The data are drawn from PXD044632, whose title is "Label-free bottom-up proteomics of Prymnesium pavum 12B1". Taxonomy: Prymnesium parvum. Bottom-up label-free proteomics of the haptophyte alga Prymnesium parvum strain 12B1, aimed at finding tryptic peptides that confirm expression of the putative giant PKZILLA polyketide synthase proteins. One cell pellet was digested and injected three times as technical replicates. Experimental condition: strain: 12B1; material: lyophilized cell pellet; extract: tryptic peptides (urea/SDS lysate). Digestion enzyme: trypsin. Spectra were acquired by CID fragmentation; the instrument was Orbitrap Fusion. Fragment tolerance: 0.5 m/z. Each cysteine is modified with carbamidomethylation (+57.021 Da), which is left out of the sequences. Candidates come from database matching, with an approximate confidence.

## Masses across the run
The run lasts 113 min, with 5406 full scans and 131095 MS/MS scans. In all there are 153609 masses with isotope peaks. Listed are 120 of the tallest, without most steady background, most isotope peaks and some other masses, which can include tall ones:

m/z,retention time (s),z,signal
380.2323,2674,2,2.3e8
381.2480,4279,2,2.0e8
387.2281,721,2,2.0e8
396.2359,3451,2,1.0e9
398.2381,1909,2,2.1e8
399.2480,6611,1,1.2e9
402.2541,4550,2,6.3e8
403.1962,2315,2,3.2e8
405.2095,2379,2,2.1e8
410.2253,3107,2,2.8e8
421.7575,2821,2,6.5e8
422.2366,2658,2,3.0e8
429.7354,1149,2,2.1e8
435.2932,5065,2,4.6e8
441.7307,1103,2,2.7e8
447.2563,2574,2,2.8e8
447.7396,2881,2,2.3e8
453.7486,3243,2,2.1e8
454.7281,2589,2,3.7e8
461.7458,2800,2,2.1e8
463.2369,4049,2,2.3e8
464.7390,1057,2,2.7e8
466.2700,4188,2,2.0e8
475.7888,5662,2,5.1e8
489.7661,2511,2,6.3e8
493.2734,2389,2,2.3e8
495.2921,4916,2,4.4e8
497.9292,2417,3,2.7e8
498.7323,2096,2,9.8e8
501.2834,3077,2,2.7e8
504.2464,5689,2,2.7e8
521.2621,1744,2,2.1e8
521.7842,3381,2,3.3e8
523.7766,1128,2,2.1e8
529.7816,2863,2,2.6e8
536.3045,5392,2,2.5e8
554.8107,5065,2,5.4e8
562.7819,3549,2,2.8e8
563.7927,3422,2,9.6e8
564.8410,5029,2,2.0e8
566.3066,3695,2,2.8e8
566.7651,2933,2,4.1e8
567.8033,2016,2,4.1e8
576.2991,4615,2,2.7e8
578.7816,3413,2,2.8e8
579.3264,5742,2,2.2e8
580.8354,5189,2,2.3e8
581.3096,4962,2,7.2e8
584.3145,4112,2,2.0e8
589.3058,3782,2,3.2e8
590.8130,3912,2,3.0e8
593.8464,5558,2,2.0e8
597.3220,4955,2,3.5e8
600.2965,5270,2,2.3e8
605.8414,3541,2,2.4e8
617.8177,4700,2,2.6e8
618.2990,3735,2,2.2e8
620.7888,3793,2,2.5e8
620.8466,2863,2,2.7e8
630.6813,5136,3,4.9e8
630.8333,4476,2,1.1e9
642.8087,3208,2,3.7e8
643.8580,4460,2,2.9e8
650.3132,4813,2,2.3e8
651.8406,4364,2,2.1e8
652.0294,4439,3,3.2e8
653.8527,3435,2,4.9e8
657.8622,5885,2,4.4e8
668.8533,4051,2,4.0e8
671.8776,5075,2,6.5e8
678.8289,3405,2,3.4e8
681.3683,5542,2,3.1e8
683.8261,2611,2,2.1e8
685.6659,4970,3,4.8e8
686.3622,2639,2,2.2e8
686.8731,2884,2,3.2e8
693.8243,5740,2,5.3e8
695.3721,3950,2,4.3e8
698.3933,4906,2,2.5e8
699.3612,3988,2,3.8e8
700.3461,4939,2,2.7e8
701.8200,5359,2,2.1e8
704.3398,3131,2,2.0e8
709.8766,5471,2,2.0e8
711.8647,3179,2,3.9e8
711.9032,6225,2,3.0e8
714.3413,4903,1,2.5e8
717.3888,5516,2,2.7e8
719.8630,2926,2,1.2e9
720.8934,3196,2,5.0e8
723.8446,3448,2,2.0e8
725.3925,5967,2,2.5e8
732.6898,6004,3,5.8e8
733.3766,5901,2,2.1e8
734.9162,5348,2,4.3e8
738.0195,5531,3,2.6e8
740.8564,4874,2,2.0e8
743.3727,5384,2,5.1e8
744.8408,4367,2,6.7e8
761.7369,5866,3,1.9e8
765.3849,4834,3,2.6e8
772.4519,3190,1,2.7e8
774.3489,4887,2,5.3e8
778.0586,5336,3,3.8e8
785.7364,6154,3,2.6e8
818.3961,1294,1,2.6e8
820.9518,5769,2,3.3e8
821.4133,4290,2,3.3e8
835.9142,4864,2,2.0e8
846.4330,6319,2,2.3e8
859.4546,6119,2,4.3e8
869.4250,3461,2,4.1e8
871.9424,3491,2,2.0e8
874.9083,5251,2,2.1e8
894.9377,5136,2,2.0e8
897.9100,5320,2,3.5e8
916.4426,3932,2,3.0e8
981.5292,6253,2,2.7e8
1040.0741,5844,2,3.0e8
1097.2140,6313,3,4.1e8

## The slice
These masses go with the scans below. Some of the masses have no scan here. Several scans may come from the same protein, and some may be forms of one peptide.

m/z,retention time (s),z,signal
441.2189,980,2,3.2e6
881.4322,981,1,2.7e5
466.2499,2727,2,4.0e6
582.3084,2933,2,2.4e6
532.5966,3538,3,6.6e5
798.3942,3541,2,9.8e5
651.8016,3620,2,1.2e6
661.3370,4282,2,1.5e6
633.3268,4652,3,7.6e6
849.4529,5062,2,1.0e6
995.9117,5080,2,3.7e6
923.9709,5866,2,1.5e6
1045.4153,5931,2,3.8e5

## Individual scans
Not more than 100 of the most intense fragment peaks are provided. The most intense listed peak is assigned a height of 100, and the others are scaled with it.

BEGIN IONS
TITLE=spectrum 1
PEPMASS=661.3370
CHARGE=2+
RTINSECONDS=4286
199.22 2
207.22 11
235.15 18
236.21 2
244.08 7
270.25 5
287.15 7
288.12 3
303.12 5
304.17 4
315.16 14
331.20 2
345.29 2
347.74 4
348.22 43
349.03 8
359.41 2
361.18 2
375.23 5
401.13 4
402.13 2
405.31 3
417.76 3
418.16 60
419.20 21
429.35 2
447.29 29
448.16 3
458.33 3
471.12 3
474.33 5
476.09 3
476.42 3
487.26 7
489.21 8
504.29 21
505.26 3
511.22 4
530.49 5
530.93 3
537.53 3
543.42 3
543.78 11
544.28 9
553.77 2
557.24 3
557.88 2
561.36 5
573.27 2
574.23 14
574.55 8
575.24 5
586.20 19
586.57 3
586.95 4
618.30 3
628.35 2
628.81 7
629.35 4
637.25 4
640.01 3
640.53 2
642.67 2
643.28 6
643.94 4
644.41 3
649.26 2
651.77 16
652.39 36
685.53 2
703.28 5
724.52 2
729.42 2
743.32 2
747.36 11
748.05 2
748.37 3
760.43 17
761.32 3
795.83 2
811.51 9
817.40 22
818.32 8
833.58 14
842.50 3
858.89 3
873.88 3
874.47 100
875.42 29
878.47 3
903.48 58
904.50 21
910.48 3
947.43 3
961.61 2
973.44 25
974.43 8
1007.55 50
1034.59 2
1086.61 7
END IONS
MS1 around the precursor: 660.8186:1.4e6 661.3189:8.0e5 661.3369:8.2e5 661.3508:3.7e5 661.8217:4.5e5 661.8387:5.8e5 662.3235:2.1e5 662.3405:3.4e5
Interpreted peaks: 244.08: b3 | 270.25: y2-H2O | 287.15: a4 | 315.16: b4 | 375.23: y3 | 474.33: y4 | 504.29: y9^2 | 511.22: b6 | 637.25: y5 | 652.39: precursor-H2O^2 | 724.52: y6 | 811.51: y7 | 910.48: y8 | 947.43: b10 | 1007.55: y9 | 1034.59: b11
ID: GADAPVSSYVSLR, 85% or GADAPVSYSVSLR, 10%
Source protein: Cilia- and flagella-associated protein 70 (AB1Y20_016234, A0AB34IC91)

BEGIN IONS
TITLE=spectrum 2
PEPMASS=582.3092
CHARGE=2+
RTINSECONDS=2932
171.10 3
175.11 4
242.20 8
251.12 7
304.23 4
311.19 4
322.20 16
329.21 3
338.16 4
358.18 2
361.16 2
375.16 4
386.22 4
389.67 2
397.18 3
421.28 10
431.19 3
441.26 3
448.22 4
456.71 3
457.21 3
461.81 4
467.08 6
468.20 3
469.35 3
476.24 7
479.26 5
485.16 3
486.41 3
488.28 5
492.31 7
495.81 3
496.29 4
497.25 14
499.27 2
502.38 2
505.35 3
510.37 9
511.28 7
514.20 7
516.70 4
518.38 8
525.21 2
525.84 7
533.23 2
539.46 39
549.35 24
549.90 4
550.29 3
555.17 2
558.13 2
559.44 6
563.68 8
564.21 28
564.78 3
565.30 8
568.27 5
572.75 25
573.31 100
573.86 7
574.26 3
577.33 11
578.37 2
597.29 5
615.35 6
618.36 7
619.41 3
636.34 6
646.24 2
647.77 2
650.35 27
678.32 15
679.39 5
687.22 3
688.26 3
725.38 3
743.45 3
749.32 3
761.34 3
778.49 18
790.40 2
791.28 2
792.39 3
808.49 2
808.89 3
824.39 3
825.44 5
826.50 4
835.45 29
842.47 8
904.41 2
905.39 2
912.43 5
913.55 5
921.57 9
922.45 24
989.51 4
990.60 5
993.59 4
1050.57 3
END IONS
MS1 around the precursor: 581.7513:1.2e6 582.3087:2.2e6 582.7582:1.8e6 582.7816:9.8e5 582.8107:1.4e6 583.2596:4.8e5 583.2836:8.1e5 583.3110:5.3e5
Interpreted peaks: 171.10: b2 | 175.11: y1 | 242.20: b3 | 304.23: y2-H2O | 311.19: b4-H2O | 322.20: y2 | 329.21: b4 | 358.18: a5 | 386.22: b5 | 421.28: y3 | 492.31: y4 | 496.29: b6-H2O | 497.25: b6-NH3 or y10^2 | 514.20: b6 | 549.35: y5 | 573.31: precursor-H2O^2 | 597.29: b7-H2O | 615.35: b7 | 650.35: y6 | 725.38: b9-H2O | 743.45: b9 | 778.49: y7 | 825.44: b10-NH3 | 835.45: y8 | 842.47: b10 | 922.45: y9 | 989.51: b11 | 993.59: y10 | 1050.57: y11
ID: LGASGQTGAVFR, 99%
Source protein: Alcohol dehydrogenase 4 (AB1Y20_019126, A0AB34JQI0)

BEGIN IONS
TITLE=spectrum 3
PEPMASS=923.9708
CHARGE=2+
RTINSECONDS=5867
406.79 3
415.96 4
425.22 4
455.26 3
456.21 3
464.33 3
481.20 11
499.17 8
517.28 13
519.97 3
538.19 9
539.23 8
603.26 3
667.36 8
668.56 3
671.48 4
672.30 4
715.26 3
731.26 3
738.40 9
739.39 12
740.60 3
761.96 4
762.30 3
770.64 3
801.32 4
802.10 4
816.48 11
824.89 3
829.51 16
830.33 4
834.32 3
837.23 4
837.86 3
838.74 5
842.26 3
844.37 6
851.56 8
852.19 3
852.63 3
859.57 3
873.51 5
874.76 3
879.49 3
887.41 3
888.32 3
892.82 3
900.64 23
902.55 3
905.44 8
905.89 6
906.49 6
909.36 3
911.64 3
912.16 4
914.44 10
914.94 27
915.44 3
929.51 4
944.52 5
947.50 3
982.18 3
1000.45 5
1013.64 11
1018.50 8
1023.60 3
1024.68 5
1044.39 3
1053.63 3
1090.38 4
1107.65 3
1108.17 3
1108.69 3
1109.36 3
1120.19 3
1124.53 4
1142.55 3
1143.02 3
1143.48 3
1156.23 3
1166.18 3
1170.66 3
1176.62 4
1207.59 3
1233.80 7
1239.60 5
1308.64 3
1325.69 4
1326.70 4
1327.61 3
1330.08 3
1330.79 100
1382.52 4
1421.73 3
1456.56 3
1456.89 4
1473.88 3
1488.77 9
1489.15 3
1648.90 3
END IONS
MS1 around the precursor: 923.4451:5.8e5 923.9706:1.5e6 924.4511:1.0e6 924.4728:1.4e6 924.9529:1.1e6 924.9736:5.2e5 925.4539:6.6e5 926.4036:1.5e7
Interpreted peaks: 499.17: b5-H2O | 517.28: b5 | 829.51: y7 | 830.33: y7+i | 834.32: b8 | 900.64: y8 | 914.94: precursor-H2O^2 | 929.51: b9-H2O | 947.50: b9 | 1000.45: b10-H2O | 1013.64: y9 | 1018.50: b10 | 1176.62: y10 | 1233.80: y11 | 1325.69: b13-H2O | 1330.79: y12 | 1456.89: b14 | 1488.77: y14 | 1648.90: y15
ID: TPCGTPGYIAPEVLIMK, 99%
Source protein: Protein kinase domain-containing protein (AB1Y20_019018, A0AB34JT94)

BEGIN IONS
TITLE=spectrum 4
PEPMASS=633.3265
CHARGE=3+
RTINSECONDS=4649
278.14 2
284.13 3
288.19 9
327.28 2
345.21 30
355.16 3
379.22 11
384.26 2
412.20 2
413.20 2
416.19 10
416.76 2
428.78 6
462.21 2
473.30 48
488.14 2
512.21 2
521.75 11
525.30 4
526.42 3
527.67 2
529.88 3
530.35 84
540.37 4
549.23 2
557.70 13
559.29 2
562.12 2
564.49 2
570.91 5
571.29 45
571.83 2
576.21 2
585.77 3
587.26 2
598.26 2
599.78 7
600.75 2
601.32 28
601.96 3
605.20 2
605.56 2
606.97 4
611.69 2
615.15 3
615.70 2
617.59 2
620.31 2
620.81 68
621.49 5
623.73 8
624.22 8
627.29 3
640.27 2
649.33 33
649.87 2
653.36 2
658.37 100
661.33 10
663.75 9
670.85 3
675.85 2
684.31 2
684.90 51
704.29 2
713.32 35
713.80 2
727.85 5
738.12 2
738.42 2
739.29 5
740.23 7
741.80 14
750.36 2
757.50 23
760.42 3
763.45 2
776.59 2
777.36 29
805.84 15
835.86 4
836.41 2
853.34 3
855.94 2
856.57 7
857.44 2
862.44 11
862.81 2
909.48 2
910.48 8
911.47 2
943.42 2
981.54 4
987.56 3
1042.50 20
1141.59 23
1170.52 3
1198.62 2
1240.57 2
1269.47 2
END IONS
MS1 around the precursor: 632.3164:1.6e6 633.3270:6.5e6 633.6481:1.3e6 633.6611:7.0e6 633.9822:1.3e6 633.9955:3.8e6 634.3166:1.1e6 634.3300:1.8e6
Interpreted peaks: nothing assigned
ID: unidentified

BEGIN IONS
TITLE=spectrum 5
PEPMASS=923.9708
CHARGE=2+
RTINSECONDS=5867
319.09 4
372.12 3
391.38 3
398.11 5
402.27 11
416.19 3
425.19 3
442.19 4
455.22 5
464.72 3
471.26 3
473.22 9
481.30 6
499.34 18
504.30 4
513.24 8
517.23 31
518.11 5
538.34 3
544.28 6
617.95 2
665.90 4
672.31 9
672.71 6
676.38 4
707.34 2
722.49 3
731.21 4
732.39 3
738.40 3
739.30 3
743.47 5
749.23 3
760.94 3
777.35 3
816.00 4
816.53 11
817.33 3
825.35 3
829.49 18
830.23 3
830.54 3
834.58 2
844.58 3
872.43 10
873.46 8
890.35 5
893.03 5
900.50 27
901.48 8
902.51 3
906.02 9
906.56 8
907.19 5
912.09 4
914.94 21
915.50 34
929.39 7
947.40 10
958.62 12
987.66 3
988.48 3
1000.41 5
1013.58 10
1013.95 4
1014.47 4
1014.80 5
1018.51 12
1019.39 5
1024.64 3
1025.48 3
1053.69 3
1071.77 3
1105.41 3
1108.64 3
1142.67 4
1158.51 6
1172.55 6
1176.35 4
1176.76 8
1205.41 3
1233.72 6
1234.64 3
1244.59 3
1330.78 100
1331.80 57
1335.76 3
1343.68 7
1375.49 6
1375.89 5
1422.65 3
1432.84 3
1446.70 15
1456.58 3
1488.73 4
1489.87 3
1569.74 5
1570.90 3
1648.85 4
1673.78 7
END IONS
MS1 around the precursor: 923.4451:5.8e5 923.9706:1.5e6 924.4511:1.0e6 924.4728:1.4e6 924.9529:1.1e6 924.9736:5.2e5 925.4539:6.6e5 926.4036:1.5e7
Same precursor as scan 3 and at about the same time. The peaks in common include that scan's y7, y8, y9, y10, y11, y12, y14 and y15.
Interpreted peaks: 391.38: y3 | 398.11: b4-H2O | 416.19: b4 | 499.34: b5-H2O | 504.30: y4 | 517.23: b5 | 518.11: b5+i | 665.90: y12^2 | 829.49: y7 | 900.50: y8 | 901.48: y8+i | 914.94: precursor-H2O^2 | 929.39: b9-H2O | 947.40: b9 | 1000.41: b10-H2O | 1013.58: y9 | 1018.51: b10 | 1019.39: b10+i | 1176.76: y10 | 1233.72: y11 | 1234.64: y11+i | 1244.59: b12 | 1330.78: y12 | 1331.80: y12+i | 1343.68: b13 | 1488.73: y14 | 1489.87: y14+i | 1569.74: b15 | 1570.90: b15+i | 1648.85: y15
ID: TPCGTPGYIAPEVLIMK, 99%
Source protein: Protein kinase domain-containing protein (AB1Y20_019018, A0AB34JT94)

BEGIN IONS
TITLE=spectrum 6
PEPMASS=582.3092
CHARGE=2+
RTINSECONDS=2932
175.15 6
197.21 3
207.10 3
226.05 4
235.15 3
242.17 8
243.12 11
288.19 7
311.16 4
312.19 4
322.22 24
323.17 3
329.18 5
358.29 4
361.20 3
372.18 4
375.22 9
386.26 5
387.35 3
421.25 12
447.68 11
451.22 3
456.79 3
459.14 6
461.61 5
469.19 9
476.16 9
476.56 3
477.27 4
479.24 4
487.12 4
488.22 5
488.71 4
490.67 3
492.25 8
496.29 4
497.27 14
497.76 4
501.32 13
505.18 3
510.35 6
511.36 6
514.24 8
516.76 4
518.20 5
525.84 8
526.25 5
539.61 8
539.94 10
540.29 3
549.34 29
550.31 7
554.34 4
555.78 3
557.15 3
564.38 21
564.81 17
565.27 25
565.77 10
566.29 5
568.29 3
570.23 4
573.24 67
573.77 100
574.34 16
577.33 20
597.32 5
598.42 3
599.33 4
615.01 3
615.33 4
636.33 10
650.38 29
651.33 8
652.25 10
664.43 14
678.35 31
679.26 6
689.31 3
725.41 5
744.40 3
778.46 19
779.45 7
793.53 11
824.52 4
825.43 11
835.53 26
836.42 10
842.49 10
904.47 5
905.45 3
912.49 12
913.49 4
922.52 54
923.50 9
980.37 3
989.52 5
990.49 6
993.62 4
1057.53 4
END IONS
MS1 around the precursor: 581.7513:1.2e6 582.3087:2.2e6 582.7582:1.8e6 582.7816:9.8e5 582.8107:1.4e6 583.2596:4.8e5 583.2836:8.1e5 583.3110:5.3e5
Same precursor as scan 2 and at about the same time. Recurring here: scan 2's y3, y4, y5, y6, y7, y8, y9 and y10.
Interpreted peaks: 175.15: y1 | 242.17: b3 | 311.16: b4-H2O | 322.22: y2 | 329.18: b4 | 358.29: a5 | 386.26: b5 | 421.25: y3 | 492.25: y4 | 496.29: b6-H2O | 497.27: b6-NH3 or y10^2 | 514.24: b6 | 525.84: y11^2 | 549.34: y5 | 550.31: y5+i | 573.77: precursor-H2O^2 | 597.32: b7-H2O | 615.33: b7 | 650.38: y6 | 651.33: y6+i | 725.41: b9-H2O | 778.46: y7 | 779.45: y7+i | 824.52: b10-H2O | 825.43: b10-NH3 | 835.53: y8 | 836.42: y8+i | 842.49: b10 | 904.47: y9-H2O | 922.52: y9 | 923.50: y9+i | 989.52: b11 | 993.62: y10
ID: LGASGQTGAVFR, 99%
Source protein: Alcohol dehydrogenase 4 (AB1Y20_019126, A0AB34JQI0)

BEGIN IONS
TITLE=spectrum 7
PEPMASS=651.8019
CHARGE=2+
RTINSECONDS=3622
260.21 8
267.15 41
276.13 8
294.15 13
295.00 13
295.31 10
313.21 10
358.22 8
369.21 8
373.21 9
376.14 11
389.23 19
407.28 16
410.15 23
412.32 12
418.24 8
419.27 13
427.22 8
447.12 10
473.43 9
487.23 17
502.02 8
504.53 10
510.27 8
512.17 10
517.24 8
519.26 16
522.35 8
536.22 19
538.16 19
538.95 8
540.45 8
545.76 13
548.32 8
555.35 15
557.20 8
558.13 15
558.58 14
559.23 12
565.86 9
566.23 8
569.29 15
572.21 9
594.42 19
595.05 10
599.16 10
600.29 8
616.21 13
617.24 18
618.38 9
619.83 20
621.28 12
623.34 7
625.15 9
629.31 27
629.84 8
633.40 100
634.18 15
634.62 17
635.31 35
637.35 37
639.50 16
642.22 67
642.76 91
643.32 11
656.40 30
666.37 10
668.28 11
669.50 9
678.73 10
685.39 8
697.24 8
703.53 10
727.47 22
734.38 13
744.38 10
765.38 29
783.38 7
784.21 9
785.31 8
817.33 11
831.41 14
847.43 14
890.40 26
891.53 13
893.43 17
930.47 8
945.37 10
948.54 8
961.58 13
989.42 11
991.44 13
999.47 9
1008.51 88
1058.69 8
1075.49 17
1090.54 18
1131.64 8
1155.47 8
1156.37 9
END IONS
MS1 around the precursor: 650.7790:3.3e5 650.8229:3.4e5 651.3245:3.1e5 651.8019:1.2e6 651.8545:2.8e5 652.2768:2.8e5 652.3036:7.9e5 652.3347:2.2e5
Interpreted peaks: 267.15: a2 | 276.13: y2-H2O | 294.15: y2 | 295.00: b2 | 389.23: y3-H2O | 407.28: y3 | 410.15: b3 | 510.27: a4 | 519.26: y4-NH3 | 536.22: y4 | 538.16: b4 | 637.35: y5 | 642.76: precursor-H2O^2 | 666.37: b5 | 765.38: y6 | 893.43: y7 | 991.44: b8-H2O or y8-NH3 | 1008.51: y8 | 1155.47: y9
ID: FFDQQTELM(+15.99)K, 99%
Source protein: Protein kinase domain-containing protein (AB1Y20_019018, A0AB34JT94)

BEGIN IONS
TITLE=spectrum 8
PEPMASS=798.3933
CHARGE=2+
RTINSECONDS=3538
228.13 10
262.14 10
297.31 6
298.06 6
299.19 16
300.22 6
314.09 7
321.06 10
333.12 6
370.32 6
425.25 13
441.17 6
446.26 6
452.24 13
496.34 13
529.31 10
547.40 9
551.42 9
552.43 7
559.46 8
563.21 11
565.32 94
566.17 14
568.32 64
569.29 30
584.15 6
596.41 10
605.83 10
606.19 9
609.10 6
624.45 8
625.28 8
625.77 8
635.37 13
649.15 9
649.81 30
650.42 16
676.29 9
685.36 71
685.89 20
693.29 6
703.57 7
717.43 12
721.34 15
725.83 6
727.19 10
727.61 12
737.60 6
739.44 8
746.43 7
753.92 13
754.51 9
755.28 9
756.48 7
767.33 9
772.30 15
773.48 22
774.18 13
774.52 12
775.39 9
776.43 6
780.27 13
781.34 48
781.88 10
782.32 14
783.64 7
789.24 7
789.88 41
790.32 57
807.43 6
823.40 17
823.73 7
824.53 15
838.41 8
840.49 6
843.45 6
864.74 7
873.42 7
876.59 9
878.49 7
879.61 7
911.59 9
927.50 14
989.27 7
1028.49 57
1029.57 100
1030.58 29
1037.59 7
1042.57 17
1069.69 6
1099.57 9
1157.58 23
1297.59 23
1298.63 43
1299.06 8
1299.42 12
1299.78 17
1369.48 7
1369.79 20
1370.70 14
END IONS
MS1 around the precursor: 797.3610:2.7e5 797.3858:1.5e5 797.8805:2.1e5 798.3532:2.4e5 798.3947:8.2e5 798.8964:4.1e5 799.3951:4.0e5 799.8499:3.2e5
Interpreted peaks: 228.13: b2 | 299.19: b3 | 333.12: y3 | 446.26: y4 | 568.32: b6 | 569.29: b6+i | 649.81: y13^2 | 676.29: y6 | 773.48: y7 | 789.88: precursor-H2O^2 | 790.32: precursor-NH3^2 | 823.40: b9 | 1028.49: y10 | 1099.57: y11 | 1297.59: y13
ID: VQAPTAPSAPDDLEGK, 99%
Source protein: Cilia- and flagella-associated protein 70 (AB1Y20_016234, A0AB34IC91)

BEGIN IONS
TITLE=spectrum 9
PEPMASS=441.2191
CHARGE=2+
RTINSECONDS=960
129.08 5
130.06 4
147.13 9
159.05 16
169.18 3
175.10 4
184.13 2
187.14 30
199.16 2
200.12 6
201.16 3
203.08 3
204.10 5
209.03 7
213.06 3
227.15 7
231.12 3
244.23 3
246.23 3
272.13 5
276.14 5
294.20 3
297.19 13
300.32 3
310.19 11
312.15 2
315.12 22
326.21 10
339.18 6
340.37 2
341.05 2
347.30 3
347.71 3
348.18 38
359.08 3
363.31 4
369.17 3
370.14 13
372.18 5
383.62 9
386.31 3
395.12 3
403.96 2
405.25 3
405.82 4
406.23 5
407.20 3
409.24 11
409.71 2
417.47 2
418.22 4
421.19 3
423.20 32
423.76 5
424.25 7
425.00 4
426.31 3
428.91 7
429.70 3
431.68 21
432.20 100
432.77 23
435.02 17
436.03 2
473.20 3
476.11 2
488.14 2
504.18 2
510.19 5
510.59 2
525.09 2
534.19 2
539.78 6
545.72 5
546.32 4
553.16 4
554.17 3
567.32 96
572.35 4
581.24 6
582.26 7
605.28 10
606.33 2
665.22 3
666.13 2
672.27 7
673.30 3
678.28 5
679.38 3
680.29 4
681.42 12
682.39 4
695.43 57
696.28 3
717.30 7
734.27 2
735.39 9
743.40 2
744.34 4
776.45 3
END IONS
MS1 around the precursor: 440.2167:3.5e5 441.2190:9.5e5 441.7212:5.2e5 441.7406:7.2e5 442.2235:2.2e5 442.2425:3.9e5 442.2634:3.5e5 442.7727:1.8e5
Interpreted peaks: 129.08: y1-H2O | 147.13: y1 | 159.05: a2 | 169.18: b2-H2O | 187.14: b2 | 297.19: b3-H2O | 310.19: y2 | 315.12: b3 | 348.18: y6^2 | 372.18: b4 | 383.62: y7^2 | 409.24: y3 | 432.20: precursor-H2O^2 | 473.20: b5 | 567.32: y5 | 572.35: b6 | 695.43: y6 | 696.28: y6+i | 717.30: b7-H2O | 735.39: b7
ID: DAQGTVYK, 99%
Source protein: Protein kinase domain-containing protein (AB1Y20_019018, A0AB34JT94)

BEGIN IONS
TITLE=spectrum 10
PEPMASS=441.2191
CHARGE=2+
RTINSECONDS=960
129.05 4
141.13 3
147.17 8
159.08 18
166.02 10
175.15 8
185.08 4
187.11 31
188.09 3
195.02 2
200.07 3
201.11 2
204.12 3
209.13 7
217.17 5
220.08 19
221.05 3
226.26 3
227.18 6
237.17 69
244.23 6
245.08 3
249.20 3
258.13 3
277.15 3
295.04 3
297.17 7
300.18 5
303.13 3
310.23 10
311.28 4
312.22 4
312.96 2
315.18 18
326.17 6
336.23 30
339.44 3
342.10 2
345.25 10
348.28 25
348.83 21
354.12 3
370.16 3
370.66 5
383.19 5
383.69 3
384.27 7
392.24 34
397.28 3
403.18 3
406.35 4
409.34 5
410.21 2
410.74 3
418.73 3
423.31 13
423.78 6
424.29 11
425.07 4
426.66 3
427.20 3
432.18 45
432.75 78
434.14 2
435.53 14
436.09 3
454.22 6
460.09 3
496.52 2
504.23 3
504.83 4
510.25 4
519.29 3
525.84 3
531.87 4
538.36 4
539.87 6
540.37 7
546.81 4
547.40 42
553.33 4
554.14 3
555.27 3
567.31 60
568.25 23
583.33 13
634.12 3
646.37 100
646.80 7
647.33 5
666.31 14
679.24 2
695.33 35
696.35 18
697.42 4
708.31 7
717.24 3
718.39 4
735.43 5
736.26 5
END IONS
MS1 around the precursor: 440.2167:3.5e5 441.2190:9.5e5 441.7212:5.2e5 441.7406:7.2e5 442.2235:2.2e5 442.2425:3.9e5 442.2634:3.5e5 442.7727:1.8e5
The same precursor as scan 9 and at about the same time. The peaks in common include scan 9's b3, b7, y1, y2, y3, y5, y6 and y6^2.
Interpreted peaks: 147.17: y1 | 159.08: a2 | 187.11: b2 | 297.17: b3-H2O | 310.23: y2 | 315.18: b3 | 348.28: y6^2 | 392.24: y3-NH3 | 409.34: y3 | 432.18: precursor-H2O^2 | 567.31: y5 | 568.25: y5+i | 695.33: y6 | 696.35: y6+i | 735.43: b7
ID: DAQGTVYK, 99%
Source protein: Protein kinase domain-containing protein (AB1Y20_019018, A0AB34JT94)

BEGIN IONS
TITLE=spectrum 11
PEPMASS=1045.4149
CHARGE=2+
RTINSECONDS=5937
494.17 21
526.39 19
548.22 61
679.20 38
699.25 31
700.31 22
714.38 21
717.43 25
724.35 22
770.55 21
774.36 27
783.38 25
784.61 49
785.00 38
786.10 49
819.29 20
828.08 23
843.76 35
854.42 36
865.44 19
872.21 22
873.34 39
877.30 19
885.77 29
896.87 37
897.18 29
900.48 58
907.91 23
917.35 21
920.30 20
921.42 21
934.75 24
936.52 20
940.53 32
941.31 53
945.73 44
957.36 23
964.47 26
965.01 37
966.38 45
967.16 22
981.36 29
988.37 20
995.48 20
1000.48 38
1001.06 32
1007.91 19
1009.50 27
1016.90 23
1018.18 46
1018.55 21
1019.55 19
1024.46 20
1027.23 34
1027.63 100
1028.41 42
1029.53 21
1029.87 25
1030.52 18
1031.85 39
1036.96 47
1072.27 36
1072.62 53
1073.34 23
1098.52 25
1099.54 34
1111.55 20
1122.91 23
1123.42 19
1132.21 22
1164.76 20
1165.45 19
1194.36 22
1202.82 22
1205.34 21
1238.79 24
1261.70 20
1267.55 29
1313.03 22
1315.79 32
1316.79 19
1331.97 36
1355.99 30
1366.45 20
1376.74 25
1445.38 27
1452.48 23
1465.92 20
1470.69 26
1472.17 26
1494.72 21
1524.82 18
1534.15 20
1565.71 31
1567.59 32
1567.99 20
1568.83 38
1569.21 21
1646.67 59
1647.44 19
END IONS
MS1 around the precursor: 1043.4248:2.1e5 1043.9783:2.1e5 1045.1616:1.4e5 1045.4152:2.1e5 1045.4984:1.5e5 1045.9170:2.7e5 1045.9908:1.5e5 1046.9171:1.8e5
Interpreted peaks: 548.22: y4 | 679.20: y5 | 873.34: y15^2 | 941.31: y7 | 966.38: y17^2 | 1018.55: b11 | 1072.27: y8 | 1646.67: y14
ID: SAGEVDSGDTVMDFMDEER, 90%
Source protein: Tr-type G domain-containing protein (AB1Y20_017924, A0AB34JLL9)

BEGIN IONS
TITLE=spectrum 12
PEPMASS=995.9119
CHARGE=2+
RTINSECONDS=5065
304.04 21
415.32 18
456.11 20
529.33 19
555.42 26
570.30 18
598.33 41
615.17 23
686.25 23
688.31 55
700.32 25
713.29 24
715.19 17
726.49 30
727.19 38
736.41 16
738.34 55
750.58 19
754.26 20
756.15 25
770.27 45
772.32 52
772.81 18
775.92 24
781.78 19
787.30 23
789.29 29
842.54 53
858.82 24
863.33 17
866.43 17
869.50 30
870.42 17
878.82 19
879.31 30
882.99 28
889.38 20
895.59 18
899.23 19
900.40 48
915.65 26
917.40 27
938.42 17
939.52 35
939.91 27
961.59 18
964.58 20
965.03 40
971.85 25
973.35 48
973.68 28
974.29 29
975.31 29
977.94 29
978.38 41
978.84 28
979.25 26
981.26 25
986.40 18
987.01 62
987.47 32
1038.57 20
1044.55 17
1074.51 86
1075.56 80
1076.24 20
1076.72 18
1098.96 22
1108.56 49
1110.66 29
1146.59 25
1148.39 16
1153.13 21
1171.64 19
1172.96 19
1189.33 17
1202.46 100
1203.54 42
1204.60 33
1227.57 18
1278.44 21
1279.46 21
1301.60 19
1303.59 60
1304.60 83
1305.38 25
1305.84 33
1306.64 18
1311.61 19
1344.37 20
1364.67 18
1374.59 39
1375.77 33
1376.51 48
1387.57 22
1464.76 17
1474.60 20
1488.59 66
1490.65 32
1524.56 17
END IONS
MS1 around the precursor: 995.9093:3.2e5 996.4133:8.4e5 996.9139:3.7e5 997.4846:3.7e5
Interpreted peaks: nothing assigned
ID: not identified

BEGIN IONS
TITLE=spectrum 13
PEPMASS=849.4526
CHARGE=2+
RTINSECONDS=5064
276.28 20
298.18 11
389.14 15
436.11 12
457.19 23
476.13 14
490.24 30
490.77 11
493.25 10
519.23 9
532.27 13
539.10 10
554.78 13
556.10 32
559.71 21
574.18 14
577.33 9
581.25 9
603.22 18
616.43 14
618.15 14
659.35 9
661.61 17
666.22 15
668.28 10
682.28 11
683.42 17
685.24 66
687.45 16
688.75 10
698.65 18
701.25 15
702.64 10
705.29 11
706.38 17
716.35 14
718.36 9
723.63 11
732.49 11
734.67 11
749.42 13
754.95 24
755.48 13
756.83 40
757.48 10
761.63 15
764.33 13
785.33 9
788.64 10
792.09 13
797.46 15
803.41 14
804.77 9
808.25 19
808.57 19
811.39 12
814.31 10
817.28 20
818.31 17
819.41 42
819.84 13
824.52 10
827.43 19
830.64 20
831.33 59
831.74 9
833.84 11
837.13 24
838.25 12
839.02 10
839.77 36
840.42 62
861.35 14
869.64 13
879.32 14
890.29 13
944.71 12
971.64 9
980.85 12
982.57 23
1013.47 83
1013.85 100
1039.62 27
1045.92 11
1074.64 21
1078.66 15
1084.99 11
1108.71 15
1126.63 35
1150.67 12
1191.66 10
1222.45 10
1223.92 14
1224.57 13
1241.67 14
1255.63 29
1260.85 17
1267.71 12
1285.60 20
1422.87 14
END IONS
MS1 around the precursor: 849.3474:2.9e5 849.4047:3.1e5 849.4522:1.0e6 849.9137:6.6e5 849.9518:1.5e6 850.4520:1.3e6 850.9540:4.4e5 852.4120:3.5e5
Interpreted peaks: 389.14: y3 | 490.24: y4 | 539.10: b6-H2O | 603.22: y5 | 668.28: b7-NH3 | 685.24: b7 | 732.49: y6 | 749.42: y14^2 | 764.33: b8-H2O | 803.41: y7 | 840.42: precursor-H2O^2 | 1013.47: y9 | 1255.63: y12
ID: EALEGGQPIAEITITR, 99%
Source protein: Cilia- and flagella-associated protein 70 (AB1Y20_016234, A0AB34IC91)

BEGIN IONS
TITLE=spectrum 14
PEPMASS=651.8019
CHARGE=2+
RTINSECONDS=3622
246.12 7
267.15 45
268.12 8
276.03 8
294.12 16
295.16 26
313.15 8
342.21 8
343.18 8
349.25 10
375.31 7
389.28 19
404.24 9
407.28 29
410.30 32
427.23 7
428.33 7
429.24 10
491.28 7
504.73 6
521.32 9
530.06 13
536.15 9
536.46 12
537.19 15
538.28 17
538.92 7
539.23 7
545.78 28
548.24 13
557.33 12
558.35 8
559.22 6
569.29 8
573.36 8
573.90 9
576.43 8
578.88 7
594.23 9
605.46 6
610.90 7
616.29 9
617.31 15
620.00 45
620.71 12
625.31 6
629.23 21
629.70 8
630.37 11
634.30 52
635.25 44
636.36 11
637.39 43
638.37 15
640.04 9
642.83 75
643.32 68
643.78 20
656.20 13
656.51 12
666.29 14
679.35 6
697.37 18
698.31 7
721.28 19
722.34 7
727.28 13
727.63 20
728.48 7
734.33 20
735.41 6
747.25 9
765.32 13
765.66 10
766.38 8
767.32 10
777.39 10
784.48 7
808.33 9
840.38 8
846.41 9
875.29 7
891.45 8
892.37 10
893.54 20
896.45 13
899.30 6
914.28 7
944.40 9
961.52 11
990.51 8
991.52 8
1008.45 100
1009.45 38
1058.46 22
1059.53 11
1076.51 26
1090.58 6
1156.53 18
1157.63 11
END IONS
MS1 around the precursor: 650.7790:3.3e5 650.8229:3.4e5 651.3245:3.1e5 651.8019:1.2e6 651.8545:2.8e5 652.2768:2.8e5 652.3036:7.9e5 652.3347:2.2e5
The same precursor as scan 7 and at about the same time. The peaks in common include that scan's b5, y2, y3, y4, y5, y6, y7 and y8.
Interpreted peaks: 267.15: a2 | 294.12: y2 | 295.16: b2 | 389.28: y3-H2O | 407.28: y3 | 410.30: b3 | 504.73: y8^2 | 521.32: b4-NH3 | 536.46: y4 | 538.28: b4 | 569.29: y9-H2O^2 | 637.39: y5 | 638.37: y5+i | 642.83: precursor-H2O^2 | 666.29: b5 | 765.32: y6 | 767.32: b6 | 893.54: y7 | 896.45: b7 | 990.51: y8-H2O | 991.52: b8-H2O or y8-NH3 | 1008.45: y8 | 1156.53: b9 | 1157.63: b9+i
ID: FFDQQTELM(+15.99)K, 99%
Source protein: Protein kinase domain-containing protein (AB1Y20_019018, A0AB34JT94)

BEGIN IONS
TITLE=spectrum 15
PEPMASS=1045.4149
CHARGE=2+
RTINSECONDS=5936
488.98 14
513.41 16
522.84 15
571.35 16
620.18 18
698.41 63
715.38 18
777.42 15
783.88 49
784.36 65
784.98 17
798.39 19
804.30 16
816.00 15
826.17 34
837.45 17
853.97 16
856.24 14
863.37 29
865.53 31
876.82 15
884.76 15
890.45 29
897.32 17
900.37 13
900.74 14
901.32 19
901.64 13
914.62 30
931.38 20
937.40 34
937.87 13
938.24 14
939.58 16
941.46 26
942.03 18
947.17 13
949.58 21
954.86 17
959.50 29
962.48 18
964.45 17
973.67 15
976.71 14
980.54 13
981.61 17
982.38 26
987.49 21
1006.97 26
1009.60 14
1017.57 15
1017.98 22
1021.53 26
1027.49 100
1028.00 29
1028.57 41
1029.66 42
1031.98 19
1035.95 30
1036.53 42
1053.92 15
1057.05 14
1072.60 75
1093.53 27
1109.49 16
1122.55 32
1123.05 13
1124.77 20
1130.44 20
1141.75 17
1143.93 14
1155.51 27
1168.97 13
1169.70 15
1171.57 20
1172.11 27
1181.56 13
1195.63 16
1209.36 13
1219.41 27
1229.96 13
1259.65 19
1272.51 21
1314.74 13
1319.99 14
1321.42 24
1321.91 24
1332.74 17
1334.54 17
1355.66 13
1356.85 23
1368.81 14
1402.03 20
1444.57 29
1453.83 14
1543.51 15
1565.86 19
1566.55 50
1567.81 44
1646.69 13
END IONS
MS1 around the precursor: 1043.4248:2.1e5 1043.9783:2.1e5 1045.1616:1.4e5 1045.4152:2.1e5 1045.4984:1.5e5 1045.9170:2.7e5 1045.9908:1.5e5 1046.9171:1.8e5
The same precursor as scan 11 and at about the same time. Shared peaks include that scan's y7, y8 and y14.
Interpreted peaks: 826.17: y6 | 901.32: b10-H2O | 941.46: y7 | 1036.53: precursor-H2O^2 | 1072.60: y8 | 1171.57: y9 | 1272.51: y10 | 1444.57: y12 | 1646.69: y14
ID: SAGEVDSGDTVMDFMDEER, 90%
Source protein: Tr-type G domain-containing protein (AB1Y20_017924, A0AB34JLL9)

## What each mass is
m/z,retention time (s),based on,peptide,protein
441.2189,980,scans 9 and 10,DAQGTVYK,Protein kinase domain-containing protein (A0AB34JT94)
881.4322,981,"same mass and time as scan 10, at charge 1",DAQGTVYK,Protein kinase domain-containing protein (A0AB34JT94)
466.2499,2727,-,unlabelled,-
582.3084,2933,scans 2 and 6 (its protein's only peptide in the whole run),LGASGQTGAVFR,Alcohol dehydrogenase 4 (A0AB34JQI0) (rests on one peptide)
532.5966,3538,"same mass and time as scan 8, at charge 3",VQAPTAPSAPDDLEGK,Cilia- and flagella-associated protein 70 (A0AB34IC91)
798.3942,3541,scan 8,VQAPTAPSAPDDLEGK,Cilia- and flagella-associated protein 70 (A0AB34IC91)
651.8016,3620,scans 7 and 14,FFDQQTELM(+15.99)K,Protein kinase domain-containing protein (A0AB34JT94)
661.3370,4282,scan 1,GADAPVSSYVSLR,Cilia- and flagella-associated protein 70 (A0AB34IC91)
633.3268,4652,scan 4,unlabelled,-
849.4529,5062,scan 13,EALEGGQPIAEITITR,Cilia- and flagella-associated protein 70 (A0AB34IC91)
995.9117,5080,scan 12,unlabelled,-
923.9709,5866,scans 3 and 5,TPCGTPGYIAPEVLIMK,Protein kinase domain-containing protein (A0AB34JT94)
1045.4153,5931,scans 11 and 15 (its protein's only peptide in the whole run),SAGEVDSGDTVMDFMDEER,Tr-type G domain-containing protein (A0AB34JLL9) (rests on one peptide)

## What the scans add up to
- Scans 1, 8 and 13: 3 peptides of Cilia- and flagella-associated protein 70 (AB1Y20_016234, A0AB34IC91). These scans cover residues 22-34, 269-284 and 532-547 of its 981 residues.
- Scans 3, 5, 7, 9, 10 and 14: 3 peptides of Protein kinase domain-containing protein (AB1Y20_019018, A0AB34JT94). These scans cover residues 116-123 and 167-193 of its 322 residues.